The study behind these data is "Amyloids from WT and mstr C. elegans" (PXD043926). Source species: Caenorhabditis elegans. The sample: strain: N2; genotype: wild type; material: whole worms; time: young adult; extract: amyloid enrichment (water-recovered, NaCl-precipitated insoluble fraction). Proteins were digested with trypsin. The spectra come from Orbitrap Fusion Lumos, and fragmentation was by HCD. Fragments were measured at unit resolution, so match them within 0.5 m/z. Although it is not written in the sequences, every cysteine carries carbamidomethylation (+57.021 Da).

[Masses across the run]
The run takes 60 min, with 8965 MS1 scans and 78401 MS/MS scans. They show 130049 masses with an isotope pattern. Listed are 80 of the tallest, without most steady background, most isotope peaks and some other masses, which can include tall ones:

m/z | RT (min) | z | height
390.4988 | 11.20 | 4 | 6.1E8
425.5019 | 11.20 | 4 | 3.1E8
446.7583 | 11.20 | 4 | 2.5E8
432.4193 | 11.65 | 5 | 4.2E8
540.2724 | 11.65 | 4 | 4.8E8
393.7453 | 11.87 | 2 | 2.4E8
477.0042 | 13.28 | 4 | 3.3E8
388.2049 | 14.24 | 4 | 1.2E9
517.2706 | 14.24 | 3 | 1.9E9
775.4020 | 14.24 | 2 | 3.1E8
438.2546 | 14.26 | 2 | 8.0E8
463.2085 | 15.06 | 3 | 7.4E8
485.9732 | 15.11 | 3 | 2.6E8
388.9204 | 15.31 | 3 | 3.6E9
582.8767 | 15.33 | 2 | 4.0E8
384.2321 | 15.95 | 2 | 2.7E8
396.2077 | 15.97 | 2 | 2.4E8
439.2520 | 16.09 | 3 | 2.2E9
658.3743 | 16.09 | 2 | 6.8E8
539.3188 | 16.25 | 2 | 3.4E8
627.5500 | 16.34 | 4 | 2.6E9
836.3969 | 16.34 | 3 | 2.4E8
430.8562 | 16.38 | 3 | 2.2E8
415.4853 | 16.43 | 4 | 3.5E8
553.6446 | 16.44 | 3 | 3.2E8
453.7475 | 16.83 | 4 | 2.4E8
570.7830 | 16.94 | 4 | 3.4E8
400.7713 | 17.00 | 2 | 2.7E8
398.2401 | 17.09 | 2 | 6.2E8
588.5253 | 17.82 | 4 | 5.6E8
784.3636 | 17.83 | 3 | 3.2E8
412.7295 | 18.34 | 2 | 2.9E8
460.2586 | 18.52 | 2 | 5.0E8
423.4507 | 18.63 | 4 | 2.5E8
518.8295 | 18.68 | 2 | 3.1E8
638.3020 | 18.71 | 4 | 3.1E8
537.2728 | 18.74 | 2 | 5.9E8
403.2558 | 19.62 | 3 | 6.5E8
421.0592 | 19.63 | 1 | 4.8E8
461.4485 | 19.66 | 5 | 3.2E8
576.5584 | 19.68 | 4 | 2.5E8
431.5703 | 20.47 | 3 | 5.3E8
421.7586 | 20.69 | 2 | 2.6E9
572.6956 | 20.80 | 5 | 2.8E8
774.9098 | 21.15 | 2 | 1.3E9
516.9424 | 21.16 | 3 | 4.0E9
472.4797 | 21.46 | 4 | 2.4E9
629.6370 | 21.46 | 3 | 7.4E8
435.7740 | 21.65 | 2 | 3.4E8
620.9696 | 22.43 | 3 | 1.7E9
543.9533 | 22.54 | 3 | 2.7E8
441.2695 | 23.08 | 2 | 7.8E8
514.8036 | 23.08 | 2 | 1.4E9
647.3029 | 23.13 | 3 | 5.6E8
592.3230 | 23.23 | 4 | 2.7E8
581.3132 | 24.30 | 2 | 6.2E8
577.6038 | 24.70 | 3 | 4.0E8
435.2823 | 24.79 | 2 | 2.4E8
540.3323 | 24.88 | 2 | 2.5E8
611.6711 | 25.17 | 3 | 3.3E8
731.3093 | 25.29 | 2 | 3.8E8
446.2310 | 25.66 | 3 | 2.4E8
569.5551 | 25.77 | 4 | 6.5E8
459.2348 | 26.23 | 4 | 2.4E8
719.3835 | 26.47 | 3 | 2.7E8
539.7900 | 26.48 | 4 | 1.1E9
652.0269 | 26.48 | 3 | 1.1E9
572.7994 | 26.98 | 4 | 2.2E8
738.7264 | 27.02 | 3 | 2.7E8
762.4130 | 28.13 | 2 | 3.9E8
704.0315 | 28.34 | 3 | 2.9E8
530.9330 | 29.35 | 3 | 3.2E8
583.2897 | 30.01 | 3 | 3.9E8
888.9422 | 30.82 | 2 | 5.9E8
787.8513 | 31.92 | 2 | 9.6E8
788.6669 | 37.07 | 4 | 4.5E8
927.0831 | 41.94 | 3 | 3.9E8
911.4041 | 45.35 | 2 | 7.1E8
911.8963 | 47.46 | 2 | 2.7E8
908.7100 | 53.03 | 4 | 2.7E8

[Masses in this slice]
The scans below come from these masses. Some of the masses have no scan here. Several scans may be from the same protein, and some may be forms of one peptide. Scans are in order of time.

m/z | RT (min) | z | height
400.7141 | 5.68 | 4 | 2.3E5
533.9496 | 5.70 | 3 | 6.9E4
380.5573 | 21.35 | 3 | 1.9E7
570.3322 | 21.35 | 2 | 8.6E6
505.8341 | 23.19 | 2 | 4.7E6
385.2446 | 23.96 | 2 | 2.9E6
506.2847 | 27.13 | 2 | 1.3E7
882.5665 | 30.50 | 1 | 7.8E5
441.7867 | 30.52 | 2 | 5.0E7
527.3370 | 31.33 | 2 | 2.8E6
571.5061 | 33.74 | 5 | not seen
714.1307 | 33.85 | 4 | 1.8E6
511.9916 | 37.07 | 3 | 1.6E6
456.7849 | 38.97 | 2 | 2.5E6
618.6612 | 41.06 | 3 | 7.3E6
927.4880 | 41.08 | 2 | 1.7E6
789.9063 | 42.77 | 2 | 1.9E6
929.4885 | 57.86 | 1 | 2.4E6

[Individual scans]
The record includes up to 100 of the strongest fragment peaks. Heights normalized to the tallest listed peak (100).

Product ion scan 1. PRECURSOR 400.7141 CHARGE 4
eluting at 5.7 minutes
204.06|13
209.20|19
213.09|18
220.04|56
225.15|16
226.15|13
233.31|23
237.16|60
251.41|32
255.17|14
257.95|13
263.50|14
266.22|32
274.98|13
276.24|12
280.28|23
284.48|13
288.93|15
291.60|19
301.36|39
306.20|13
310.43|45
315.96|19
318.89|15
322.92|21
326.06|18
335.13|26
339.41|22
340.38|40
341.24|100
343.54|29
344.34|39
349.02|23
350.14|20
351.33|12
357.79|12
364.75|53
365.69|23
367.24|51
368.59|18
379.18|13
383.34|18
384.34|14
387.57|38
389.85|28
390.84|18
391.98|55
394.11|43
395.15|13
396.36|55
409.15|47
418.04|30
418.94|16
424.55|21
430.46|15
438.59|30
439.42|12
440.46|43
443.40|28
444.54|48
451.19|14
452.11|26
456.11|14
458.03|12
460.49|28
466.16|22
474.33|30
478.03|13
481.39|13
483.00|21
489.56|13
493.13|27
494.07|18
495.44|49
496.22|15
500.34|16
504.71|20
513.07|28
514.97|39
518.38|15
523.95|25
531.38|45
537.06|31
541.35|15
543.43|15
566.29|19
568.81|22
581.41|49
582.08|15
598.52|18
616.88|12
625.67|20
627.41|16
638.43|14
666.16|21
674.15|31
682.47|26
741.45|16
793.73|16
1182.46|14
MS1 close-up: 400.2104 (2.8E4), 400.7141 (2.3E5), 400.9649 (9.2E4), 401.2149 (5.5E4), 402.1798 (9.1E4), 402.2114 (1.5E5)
Proposed peptide: VHLDKSHQTNVGHK
Posterior probability: 0.99
Explained peaks: y3 (341.24); b2 (237.16); parent-H2O^4 (396.36); b7^2 (409.15); y4 (440.46); y2-H2O (266.22); y12^2 (682.47); b9^2 (523.95); b4^2 (233.31); a2 (209.20)

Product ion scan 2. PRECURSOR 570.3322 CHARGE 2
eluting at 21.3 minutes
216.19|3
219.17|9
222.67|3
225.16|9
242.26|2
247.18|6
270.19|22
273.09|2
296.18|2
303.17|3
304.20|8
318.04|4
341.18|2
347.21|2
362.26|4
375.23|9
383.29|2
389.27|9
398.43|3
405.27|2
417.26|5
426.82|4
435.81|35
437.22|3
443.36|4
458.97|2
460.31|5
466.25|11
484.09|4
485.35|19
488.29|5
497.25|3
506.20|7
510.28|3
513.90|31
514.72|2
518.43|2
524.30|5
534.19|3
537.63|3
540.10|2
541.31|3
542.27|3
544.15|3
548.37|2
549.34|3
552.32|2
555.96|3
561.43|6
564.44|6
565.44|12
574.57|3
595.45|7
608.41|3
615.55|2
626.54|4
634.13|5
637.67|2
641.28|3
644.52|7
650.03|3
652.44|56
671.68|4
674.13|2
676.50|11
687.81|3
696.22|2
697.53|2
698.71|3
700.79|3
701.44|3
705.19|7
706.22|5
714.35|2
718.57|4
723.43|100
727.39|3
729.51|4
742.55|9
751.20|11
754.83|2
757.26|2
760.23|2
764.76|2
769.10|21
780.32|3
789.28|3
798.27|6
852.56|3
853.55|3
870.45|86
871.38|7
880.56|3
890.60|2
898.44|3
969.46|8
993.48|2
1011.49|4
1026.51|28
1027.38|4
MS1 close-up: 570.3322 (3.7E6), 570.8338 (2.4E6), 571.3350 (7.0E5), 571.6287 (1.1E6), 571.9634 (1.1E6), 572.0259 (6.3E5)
Proposed peptide: IGVFASVYRK
Posterior probability: 0.99
Explained peaks: y6 (723.43); y7 (870.45); y5 (652.44); y7^2 (435.81); y9^2 (513.90); y9 (1026.51); b3 (270.19); y8^2 (485.35); y4 (565.44); y3 (466.25); a4 (389.27); y8 (969.46); y7+i (871.38); b4 (417.26); b5 (488.29); y9+i (1027.38); y2 (303.17); a3 (242.26); b9 (993.48)

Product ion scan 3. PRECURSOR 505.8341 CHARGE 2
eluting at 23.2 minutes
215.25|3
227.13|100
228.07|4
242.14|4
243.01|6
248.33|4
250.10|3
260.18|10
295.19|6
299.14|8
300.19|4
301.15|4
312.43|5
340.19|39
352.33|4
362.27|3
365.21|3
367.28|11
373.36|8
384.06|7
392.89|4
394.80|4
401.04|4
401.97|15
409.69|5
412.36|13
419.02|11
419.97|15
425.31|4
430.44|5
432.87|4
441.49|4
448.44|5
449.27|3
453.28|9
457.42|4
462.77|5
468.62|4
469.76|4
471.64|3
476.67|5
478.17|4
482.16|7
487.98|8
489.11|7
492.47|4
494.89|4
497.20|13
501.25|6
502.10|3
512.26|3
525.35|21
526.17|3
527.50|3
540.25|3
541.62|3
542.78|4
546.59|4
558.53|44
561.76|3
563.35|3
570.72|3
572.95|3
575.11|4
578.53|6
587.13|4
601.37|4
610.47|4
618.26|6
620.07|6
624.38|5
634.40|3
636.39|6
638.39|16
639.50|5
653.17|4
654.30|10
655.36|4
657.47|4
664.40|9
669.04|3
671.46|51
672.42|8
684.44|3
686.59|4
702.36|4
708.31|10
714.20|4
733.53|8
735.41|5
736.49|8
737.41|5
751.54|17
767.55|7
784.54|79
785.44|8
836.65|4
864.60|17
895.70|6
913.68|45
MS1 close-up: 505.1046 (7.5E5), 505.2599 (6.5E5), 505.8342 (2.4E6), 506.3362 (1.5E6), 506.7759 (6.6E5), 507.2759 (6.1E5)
Proposed peptide: PEIIGKLLK
Posterior probability: 0.99
Explained peaks: b2 (227.13); y7 (784.54); y6 (671.46); y8 (913.68); y5 (558.53); b3 (340.19); b7 (751.54); b8 (864.60); b6 (638.39); y2 (260.18); b4 (453.28); y7+i (785.44); y6+i (672.42); y3 (373.36); b7-H2O (733.53); y7-NH3 (767.55); b6+i (639.50)

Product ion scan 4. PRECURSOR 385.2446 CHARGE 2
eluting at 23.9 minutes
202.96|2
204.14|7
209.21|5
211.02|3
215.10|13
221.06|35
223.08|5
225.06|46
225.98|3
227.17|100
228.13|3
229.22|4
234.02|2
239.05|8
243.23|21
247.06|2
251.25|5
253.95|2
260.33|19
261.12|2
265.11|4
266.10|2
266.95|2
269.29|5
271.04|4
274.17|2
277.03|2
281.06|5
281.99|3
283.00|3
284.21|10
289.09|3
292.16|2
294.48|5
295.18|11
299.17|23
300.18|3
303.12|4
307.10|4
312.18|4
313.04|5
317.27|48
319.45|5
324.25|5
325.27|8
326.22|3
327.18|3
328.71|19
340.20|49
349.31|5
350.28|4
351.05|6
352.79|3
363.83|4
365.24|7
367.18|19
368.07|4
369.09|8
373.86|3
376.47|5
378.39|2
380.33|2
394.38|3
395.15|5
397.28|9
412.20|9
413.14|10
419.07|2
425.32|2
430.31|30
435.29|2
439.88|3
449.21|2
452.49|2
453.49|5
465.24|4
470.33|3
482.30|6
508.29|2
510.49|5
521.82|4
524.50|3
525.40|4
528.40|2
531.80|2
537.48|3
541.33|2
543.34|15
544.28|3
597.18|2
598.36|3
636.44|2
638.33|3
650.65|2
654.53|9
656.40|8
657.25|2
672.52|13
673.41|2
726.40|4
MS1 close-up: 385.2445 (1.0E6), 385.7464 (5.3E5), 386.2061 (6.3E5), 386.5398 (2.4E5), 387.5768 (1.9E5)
Relative to scan 3, this peptide measures about 241.18 Da lighter. The peaks in common include that scan's b2 and b3. Moved by the same mass: scan 3's y5 to 317.27 (y3 here), y6 to 430.31 (y4 here), y7 to 543.34 (y5 here), y8 to 672.52 (y6 here).
Proposed peptide: PEIIGKL
Posterior probability: 0.99
Explained peaks: b2 (227.17); b3 (340.20); y3 (317.27); y4 (430.31); y3-H2O (299.17); y2-NH3 (243.23); y2 (260.33); y5 (543.34); y6 (672.52); y6-H2O (654.53); y5+i (544.28); b4-H2O (435.29); y6+i (673.41)

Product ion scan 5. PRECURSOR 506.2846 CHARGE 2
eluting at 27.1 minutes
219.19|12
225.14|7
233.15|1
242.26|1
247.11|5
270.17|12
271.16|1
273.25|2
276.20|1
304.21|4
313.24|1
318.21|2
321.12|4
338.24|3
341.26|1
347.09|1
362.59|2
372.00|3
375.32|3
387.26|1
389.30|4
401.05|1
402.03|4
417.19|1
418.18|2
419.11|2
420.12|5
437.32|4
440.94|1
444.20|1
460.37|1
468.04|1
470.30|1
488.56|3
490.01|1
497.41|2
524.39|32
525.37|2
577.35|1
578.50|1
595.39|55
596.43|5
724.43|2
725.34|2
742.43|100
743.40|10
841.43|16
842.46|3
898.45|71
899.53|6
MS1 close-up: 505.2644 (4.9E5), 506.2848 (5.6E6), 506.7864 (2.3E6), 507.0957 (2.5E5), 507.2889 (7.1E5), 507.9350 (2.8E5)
Relative to scan 2, the neutral mass is about 128.10 Da lighter. The peaks in common include scan 2's b3 and b5. Moved by the same mass: that scan's y3 to 338.24 (y2 here), y4 to 437.32 (y3 here), y5 to 524.39 (y4 here), y6 to 595.39 (y5 here), y7 to 742.43 (y6 here).
Proposed peptide: IGVFASVYR
Posterior probability: 0.99
Explained peaks: y6 (742.43); y8 (898.45); y5 (595.39); y4 (524.39); y7 (841.43); b3 (270.17); y6+i (743.40); y8+i (899.53); y5+i (596.43); y3 (437.32); y2-NH3 (321.12); a4 (389.30); y2 (338.24); y6^2 (372.00); y7+i (842.46); b5 (488.56); y6-H2O (724.43); parent-H2O^2 (497.41); y4+i (525.37)

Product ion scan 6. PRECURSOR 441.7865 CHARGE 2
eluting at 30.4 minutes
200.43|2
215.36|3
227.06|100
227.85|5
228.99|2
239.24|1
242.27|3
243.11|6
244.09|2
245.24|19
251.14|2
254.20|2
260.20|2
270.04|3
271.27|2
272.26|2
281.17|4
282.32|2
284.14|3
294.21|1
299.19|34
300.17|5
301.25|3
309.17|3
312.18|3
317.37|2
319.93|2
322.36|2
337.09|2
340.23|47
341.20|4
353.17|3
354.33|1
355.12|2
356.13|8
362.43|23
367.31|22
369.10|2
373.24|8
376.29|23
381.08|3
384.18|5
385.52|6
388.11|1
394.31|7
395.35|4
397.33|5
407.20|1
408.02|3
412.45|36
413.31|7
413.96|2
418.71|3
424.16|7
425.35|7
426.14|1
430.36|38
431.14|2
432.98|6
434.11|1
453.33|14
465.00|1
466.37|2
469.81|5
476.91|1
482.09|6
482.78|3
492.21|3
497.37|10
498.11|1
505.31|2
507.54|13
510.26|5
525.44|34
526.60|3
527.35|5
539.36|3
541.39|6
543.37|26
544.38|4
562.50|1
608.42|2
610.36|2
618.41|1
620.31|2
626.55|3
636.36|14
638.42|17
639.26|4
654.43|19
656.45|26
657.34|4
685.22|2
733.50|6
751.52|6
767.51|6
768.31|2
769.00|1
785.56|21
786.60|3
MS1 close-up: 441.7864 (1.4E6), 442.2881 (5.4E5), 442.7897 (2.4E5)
Against scan 4, this peptide measures about 113.08 Da heavier. Shared peaks include scan 4's b2 and b3. Shifted by that mass: scan 4's y2 to 373.24 (y3 here), y3 to 430.36 (y4 here), y4 to 543.37 (y5 here), y5 to 656.45 (y6 here), y6 to 785.56 (y7 here).
Proposed peptide: PEIIGKLL
Posterior probability: 0.99
Explained peaks: b2 (227.06); b3 (340.23); y4 (430.36); y6 (656.45); y5 (543.37); b7^2 (376.29); y7 (785.56); y2 (245.24); b6 (638.42); b4 (453.33); y3 (373.24); b7 (751.52); y7-H2O (767.51); b7-H2O (733.50); b5 (510.26); y5+i (544.38); y6+i (657.34); b6+i (639.26); y7+i (786.60); a3 (312.18); y7-H2O+i (768.31)

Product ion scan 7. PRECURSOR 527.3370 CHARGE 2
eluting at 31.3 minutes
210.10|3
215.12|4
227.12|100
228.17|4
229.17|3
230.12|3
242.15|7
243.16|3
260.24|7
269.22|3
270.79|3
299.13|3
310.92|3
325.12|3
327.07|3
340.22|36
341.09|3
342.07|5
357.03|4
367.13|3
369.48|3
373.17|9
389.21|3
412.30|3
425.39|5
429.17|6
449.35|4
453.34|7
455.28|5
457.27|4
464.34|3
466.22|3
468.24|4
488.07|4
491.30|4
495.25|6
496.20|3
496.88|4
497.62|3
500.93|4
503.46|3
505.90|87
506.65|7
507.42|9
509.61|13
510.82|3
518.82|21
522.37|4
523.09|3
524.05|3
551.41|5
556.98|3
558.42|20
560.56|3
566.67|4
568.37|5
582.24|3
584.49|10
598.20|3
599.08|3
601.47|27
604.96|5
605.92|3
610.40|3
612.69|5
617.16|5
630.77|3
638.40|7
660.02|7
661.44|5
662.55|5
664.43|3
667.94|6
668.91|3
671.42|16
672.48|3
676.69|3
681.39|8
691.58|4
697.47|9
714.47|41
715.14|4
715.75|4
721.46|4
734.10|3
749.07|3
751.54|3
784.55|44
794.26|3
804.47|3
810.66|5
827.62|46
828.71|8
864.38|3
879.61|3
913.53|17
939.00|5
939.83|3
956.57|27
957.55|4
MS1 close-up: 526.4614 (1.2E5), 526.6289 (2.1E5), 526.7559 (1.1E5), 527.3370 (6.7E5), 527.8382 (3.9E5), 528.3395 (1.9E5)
Compared with scan 3, the neutral mass is about 43.01 Da heavier. Shared peaks include scan 3's b2, b3, b4, y2 and y3. Moved by the same mass: that scan's b6 to 681.39, y5 to 601.47, y6 to 714.47, y7 to 827.62, y8 to 956.57.
Proposed peptide: PEIIGK(carb)LLK
Posterior probability: 0.90
Explained peaks: b2 (227.12); y7 (827.62); y6 (714.47); b3 (340.22); y5 (601.47); y8 (956.57); y5-NH3 (584.49); y3 (373.17); y6-NH3 (697.47); b6 (681.39); y7+i (828.71); y2 (260.24); b4 (453.34); y8+i (957.55); b6-NH3 (664.43)

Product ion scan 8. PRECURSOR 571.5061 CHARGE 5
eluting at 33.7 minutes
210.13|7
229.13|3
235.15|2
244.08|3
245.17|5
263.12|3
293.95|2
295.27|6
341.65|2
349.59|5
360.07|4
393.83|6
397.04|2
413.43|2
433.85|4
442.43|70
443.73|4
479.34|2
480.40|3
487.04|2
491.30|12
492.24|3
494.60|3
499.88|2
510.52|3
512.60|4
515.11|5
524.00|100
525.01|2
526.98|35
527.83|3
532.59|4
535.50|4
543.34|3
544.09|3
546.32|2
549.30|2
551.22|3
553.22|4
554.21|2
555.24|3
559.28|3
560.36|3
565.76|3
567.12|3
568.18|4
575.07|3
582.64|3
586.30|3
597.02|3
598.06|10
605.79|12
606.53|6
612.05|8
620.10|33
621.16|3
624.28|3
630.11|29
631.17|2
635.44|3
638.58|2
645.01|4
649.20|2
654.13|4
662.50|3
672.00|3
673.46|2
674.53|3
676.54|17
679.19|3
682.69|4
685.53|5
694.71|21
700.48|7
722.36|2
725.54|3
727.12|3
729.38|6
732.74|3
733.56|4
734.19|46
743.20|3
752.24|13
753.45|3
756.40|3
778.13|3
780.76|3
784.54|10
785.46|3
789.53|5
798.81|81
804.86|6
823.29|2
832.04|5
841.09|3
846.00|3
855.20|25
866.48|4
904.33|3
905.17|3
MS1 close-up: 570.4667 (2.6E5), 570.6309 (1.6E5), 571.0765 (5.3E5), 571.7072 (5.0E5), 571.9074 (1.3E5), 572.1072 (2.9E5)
Proposed peptide: SRTLTAVHDAWLDELVYPAEVVGRR
Posterior probability: 0.99
Explained peaks: y9^2 (524.00); b14^2 (798.81); y8^2 (442.43); b13^2 (734.19); b10^2 (526.98); b11^2 (620.10); y11^2 or b6 (630.11); b15^2 (855.20); y12^2 (694.71); b12^2 (676.54); y13^2 (752.24); b9^2 (491.30); b7 (729.38); b5 (559.28); y5 (586.30)

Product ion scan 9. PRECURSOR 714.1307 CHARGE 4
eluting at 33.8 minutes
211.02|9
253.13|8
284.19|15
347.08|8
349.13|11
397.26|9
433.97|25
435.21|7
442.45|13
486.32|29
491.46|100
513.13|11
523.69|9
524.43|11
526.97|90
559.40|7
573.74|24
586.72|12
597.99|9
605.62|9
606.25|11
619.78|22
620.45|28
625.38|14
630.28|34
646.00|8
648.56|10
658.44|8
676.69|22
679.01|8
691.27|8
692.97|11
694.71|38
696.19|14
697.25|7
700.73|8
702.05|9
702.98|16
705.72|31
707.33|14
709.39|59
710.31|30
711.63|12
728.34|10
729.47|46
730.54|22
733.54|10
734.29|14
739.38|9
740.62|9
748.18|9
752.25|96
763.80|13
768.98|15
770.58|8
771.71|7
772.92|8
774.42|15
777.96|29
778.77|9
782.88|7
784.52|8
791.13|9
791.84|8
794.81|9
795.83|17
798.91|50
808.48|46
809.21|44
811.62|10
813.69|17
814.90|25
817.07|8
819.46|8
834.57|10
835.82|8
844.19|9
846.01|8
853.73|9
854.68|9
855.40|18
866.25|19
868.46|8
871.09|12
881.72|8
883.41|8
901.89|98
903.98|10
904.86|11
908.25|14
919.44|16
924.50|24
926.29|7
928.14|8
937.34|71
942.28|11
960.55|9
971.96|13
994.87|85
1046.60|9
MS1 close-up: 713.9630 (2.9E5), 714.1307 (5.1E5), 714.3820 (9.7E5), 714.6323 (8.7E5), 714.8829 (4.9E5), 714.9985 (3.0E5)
Same neutral mass as scan 8, at another charge and at about the same time. The peaks in common include scan 8's b5, b7, b9^2, b10^2, b12^2, y12^2 and y13^2.
Proposed peptide: SRTLTAVHDAWLDELVYPAEVVGRR
Posterior probability: 0.99
Explained peaks: b9^2 (491.46); y15^2 (901.89); y13^2 (752.25); b10^2 (526.97); y17^2 (994.87); y16^2 (937.34); y18^3 (709.39); b7 (729.47); y14^2 (808.48); y12^2 (694.71); b6 (630.28); b8^2 (433.97); b12^2 (676.69); b7+i (730.54); y9 (1046.60); y16-H2O^2 (928.14); b15-H2O^2 (846.01); y8 (883.41); b5 (559.40)

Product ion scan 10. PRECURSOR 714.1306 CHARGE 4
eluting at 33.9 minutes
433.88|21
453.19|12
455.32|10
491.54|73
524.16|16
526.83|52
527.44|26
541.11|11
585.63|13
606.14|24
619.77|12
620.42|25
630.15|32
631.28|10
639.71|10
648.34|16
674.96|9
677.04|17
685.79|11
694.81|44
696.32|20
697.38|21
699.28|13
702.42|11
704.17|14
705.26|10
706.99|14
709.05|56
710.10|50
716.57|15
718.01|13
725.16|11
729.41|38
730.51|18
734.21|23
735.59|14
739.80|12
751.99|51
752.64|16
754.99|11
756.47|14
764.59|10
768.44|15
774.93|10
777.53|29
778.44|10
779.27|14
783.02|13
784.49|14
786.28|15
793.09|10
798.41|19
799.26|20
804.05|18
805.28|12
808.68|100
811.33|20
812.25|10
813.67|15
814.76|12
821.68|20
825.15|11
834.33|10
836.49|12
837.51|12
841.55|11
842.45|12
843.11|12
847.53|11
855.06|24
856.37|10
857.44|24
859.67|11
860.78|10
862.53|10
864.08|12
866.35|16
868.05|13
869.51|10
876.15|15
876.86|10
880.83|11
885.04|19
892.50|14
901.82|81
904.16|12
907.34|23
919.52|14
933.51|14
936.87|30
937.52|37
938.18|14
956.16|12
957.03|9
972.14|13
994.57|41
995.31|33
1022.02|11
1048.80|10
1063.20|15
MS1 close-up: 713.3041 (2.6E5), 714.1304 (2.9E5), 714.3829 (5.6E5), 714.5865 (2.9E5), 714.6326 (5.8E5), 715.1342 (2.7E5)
The same precursor as scan 9 and at about the same time. Recurring here: that scan's b9^2, b10^2, y12^2, y13^2, y14^2, y15^2, y17^2 and y18^3.
Proposed peptide: SRTLTAVHDAWLDELVYPAEVVGRR
Posterior probability: 0.99
Explained peaks: y14^2 (808.68); y15^2 (901.82); b9^2 (491.54); y18^3 (709.05); b10^2 (526.83); y13^2 (751.99); y12^2 (694.81); y17^2 (994.57); b7 (729.41); y11^2 or b6 (630.15); b15^2 (855.06); b14^2 (798.41); b7+i (730.51); y18^2 (1063.20)

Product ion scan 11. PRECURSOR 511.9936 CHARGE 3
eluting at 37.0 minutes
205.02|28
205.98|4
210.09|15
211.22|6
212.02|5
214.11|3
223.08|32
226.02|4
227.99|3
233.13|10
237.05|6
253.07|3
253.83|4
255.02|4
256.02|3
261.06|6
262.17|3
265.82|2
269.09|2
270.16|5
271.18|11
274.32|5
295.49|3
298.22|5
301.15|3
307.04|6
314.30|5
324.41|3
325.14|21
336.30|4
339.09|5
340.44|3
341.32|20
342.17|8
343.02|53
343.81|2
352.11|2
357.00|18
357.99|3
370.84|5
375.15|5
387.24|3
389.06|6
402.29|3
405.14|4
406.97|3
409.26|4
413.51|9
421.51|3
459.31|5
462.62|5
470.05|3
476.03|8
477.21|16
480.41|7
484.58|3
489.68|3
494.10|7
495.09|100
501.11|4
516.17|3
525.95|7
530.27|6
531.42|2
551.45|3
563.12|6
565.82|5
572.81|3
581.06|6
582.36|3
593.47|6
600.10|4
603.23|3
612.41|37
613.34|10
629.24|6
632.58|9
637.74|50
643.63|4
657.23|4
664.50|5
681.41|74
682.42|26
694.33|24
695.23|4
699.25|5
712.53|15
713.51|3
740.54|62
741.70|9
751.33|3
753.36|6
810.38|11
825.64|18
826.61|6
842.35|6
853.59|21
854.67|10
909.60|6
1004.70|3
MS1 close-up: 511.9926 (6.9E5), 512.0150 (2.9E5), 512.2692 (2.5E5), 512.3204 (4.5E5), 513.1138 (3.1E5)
Proposed peptide: no reliable match

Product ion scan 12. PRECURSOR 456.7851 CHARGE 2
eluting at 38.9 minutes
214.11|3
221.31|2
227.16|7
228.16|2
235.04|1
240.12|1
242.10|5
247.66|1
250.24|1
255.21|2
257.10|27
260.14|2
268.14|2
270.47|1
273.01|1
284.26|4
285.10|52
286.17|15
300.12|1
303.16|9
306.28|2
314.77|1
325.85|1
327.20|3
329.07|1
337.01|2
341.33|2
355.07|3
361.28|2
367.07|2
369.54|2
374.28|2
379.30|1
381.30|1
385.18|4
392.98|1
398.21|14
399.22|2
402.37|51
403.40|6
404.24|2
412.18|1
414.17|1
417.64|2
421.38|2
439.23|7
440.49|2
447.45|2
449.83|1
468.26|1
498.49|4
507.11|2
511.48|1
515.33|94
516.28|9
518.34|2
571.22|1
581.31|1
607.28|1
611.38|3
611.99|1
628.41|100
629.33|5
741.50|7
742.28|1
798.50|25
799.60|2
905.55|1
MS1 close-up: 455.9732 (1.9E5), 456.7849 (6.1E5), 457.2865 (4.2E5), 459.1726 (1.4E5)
Proposed peptide: NVALLLGGR
Posterior probability: 0.65
Next best: NVLALLGGR (prob. 0.10)
Explained peaks (top candidate): y6 (628.41); y5 (515.33); b3 (285.10); y4 (402.37); a3 (257.10); y8 (798.50); b4 (398.21); y5+i (516.28); y4+i (403.40); y6+i (629.33); y4-NH3 (385.18); y6-NH3 (611.38); y8+i (799.60); b4+i (399.22); b3-NH3 (268.14)

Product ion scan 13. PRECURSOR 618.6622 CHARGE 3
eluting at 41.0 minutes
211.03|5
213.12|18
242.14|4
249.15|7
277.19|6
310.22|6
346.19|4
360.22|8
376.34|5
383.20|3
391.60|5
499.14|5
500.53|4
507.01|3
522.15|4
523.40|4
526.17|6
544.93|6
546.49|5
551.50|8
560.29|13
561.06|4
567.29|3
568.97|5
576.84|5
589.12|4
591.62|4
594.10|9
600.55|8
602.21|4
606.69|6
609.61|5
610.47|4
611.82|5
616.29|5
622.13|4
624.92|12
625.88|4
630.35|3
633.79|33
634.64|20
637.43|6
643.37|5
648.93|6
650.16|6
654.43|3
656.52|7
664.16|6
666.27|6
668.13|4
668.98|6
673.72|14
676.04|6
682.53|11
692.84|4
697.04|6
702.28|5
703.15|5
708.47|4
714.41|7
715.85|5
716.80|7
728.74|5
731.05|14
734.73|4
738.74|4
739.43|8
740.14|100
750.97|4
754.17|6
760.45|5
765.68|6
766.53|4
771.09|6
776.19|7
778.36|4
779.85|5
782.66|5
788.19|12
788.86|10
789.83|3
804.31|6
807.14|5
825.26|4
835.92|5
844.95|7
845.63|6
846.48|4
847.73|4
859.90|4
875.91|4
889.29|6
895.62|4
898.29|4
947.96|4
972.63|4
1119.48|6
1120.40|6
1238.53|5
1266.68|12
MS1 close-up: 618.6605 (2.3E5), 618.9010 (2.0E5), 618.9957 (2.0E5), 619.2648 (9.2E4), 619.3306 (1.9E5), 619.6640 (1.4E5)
Proposed peptide: KLTGKDVTFEFPDPIF
Posterior probability: 0.95
Explained peaks: b13^2 (740.14); b11^2 (633.79); b13-H2O^2 (731.05); b12-H2O^2 or b12-NH3^2 (673.72); b10^2 (560.29); b11-H2O^2 (624.92); b14^2 (788.19); b11 (1266.68); b12^2 (682.53); b10-H2O^2 (551.50); b10 (1119.48); b6 (643.37); y3 (376.34); b2 (242.14)

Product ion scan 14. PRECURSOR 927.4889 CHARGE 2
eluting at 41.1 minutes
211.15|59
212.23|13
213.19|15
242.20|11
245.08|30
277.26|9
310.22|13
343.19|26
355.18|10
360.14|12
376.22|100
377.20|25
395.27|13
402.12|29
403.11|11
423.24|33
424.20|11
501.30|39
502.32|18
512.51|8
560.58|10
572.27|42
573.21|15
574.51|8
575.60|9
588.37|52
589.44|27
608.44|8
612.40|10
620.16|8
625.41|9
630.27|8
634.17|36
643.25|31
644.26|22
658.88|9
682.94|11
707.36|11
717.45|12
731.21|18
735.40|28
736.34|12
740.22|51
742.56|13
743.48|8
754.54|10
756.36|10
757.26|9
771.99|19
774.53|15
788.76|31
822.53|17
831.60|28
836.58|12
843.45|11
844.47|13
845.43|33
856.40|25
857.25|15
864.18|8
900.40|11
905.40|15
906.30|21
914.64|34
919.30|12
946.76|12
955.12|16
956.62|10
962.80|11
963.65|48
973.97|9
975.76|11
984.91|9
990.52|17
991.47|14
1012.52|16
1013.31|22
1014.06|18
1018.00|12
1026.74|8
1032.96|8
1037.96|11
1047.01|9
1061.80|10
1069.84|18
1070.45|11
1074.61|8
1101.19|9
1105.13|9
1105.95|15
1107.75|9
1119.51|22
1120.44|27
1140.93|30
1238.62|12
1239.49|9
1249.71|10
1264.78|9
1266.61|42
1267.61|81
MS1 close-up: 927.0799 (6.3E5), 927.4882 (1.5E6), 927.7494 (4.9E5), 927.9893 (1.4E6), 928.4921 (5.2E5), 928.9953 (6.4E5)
Same neutral mass as scan 13, at another charge and at about the same time. Shared peaks include that scan's b2, b6, b10, b11 and y3.
Proposed peptide: KLTGKDVTFEFPDPIF
Posterior probability: 0.99
Explained peaks: y3 (376.22); y5 (588.37); b11 (1266.61); b6 (643.25); y6 (735.40); b3 (343.19); y3+i (377.20); b10 (1119.51); b9 (990.52); b7 (742.56); y6+i (736.34); b2 (242.20); b8 (843.45); y13^2 (756.36); b7+i (743.48)

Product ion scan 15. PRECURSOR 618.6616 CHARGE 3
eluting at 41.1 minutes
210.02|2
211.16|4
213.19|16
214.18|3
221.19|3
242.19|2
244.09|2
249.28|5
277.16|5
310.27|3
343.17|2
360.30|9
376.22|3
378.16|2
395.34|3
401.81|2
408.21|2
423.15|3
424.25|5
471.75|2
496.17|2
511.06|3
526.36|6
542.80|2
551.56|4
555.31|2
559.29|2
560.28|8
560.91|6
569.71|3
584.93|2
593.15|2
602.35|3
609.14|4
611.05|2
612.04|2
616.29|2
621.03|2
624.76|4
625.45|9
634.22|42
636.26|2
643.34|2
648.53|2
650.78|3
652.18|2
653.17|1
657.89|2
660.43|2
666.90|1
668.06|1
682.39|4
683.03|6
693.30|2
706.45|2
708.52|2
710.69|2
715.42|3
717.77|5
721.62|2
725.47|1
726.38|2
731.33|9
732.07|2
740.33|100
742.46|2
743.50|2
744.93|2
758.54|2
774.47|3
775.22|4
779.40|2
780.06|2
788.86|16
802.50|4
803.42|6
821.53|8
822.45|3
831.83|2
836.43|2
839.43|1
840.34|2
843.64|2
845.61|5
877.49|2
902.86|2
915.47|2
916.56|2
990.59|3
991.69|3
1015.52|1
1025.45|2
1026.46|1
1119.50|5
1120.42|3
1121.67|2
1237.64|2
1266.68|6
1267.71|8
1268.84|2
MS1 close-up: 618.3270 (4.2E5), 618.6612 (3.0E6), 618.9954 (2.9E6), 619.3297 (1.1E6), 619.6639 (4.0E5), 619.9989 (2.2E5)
The same neutral mass as scan 14, at another charge and at about the same time. Recurring here: that scan's b2, b3, b7, b8, b9, b10, b11 and y3.
Proposed peptide: KLTGKDVTFEFPDPIF
Posterior probability: 0.99
Explained peaks: b13^2 (740.33); b11^2 (634.22); b14^2 (788.86); b6-H2O or b11-NH3^2 (625.45); b13-NH3^2 or b13-H2O^2 (731.33); b10^2 (560.28); b11 (1266.68); b10 (1119.50); b12^2 (682.39); b9 (990.59); b10+i (1120.42); y3 (376.22); b3 (343.17); b2 (242.19); b8 (843.64); b7 (742.46)

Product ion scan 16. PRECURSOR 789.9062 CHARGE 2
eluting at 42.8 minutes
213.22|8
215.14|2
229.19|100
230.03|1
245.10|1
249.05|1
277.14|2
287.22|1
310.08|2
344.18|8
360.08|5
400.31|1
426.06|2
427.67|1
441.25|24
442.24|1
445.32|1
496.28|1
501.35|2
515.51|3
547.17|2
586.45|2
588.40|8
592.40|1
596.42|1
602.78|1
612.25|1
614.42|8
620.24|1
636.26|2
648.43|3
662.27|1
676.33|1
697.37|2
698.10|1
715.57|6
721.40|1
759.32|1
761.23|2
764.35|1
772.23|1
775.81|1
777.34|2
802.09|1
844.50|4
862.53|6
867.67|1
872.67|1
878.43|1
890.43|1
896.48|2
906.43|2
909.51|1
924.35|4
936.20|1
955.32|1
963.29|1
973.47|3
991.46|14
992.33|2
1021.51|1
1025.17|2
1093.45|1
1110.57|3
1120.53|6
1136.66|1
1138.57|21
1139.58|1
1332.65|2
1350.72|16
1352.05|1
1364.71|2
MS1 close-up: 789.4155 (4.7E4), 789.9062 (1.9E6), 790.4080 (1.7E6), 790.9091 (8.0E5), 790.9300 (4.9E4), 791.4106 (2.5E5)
Proposed peptide: LTGKDVTFEFPDPI
Posterior probability: 0.99
Explained peaks: y2 (229.19); y4 (441.25); b10 (1138.57); b12 (1350.72); b9 (991.46); b6 (614.42); y3 (344.18); y5 (588.40); b8 (862.53); b7 (715.57); b10-H2O (1120.53); b8-H2O (844.50); a10 (1110.57); b5 (515.51); b9-H2O (973.47); b7-H2O (697.37); y12 (1364.71); b2 (215.14); b9+i (992.33); b10+i (1139.58); y4+i (442.24)

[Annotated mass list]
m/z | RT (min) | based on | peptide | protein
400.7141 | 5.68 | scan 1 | VHLDKSHQTNVGHK | rps-7
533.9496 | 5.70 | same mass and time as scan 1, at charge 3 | VHLDKSHQTNVGHK | rps-7
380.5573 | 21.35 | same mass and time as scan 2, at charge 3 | IGVFASVYRK | rps-7
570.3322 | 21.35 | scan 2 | IGVFASVYRK | rps-7
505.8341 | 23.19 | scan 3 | PEIIGKLLK | rps-7
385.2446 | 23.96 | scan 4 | PEIIGKL | rps-7
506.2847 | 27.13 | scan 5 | IGVFASVYR | rps-7
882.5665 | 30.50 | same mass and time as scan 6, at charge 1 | PEIIGKLL | rps-7
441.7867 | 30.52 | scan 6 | PEIIGKLL | rps-7
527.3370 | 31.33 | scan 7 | PEIIGK(carb)LLK | rps-7
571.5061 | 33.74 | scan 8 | SRTLTAVHDAWLDELVYPAEVVGRR | rps-7
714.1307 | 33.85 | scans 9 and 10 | SRTLTAVHDAWLDELVYPAEVVGRR | rps-7
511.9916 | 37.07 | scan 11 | unlabelled | -
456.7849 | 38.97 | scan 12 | NVALLLGGR (uncertain) | -
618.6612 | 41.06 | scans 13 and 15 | KLTGKDVTFEFPDPIF | rps-7
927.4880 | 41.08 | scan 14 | KLTGKDVTFEFPDPIF | rps-7
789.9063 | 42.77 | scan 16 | LTGKDVTFEFPDPI | rps-7
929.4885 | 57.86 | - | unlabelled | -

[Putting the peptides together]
- Scans 1, 2, 3, 4, 5, 6, 7, 8, 9, 10, 13, 14, 15 and 16: 9 peptides of Small ribosomal subunit protein eS7 (rps-7, Q23312). These scans cover residues 2-10, 119-143 and 156-194 of its 194 residues.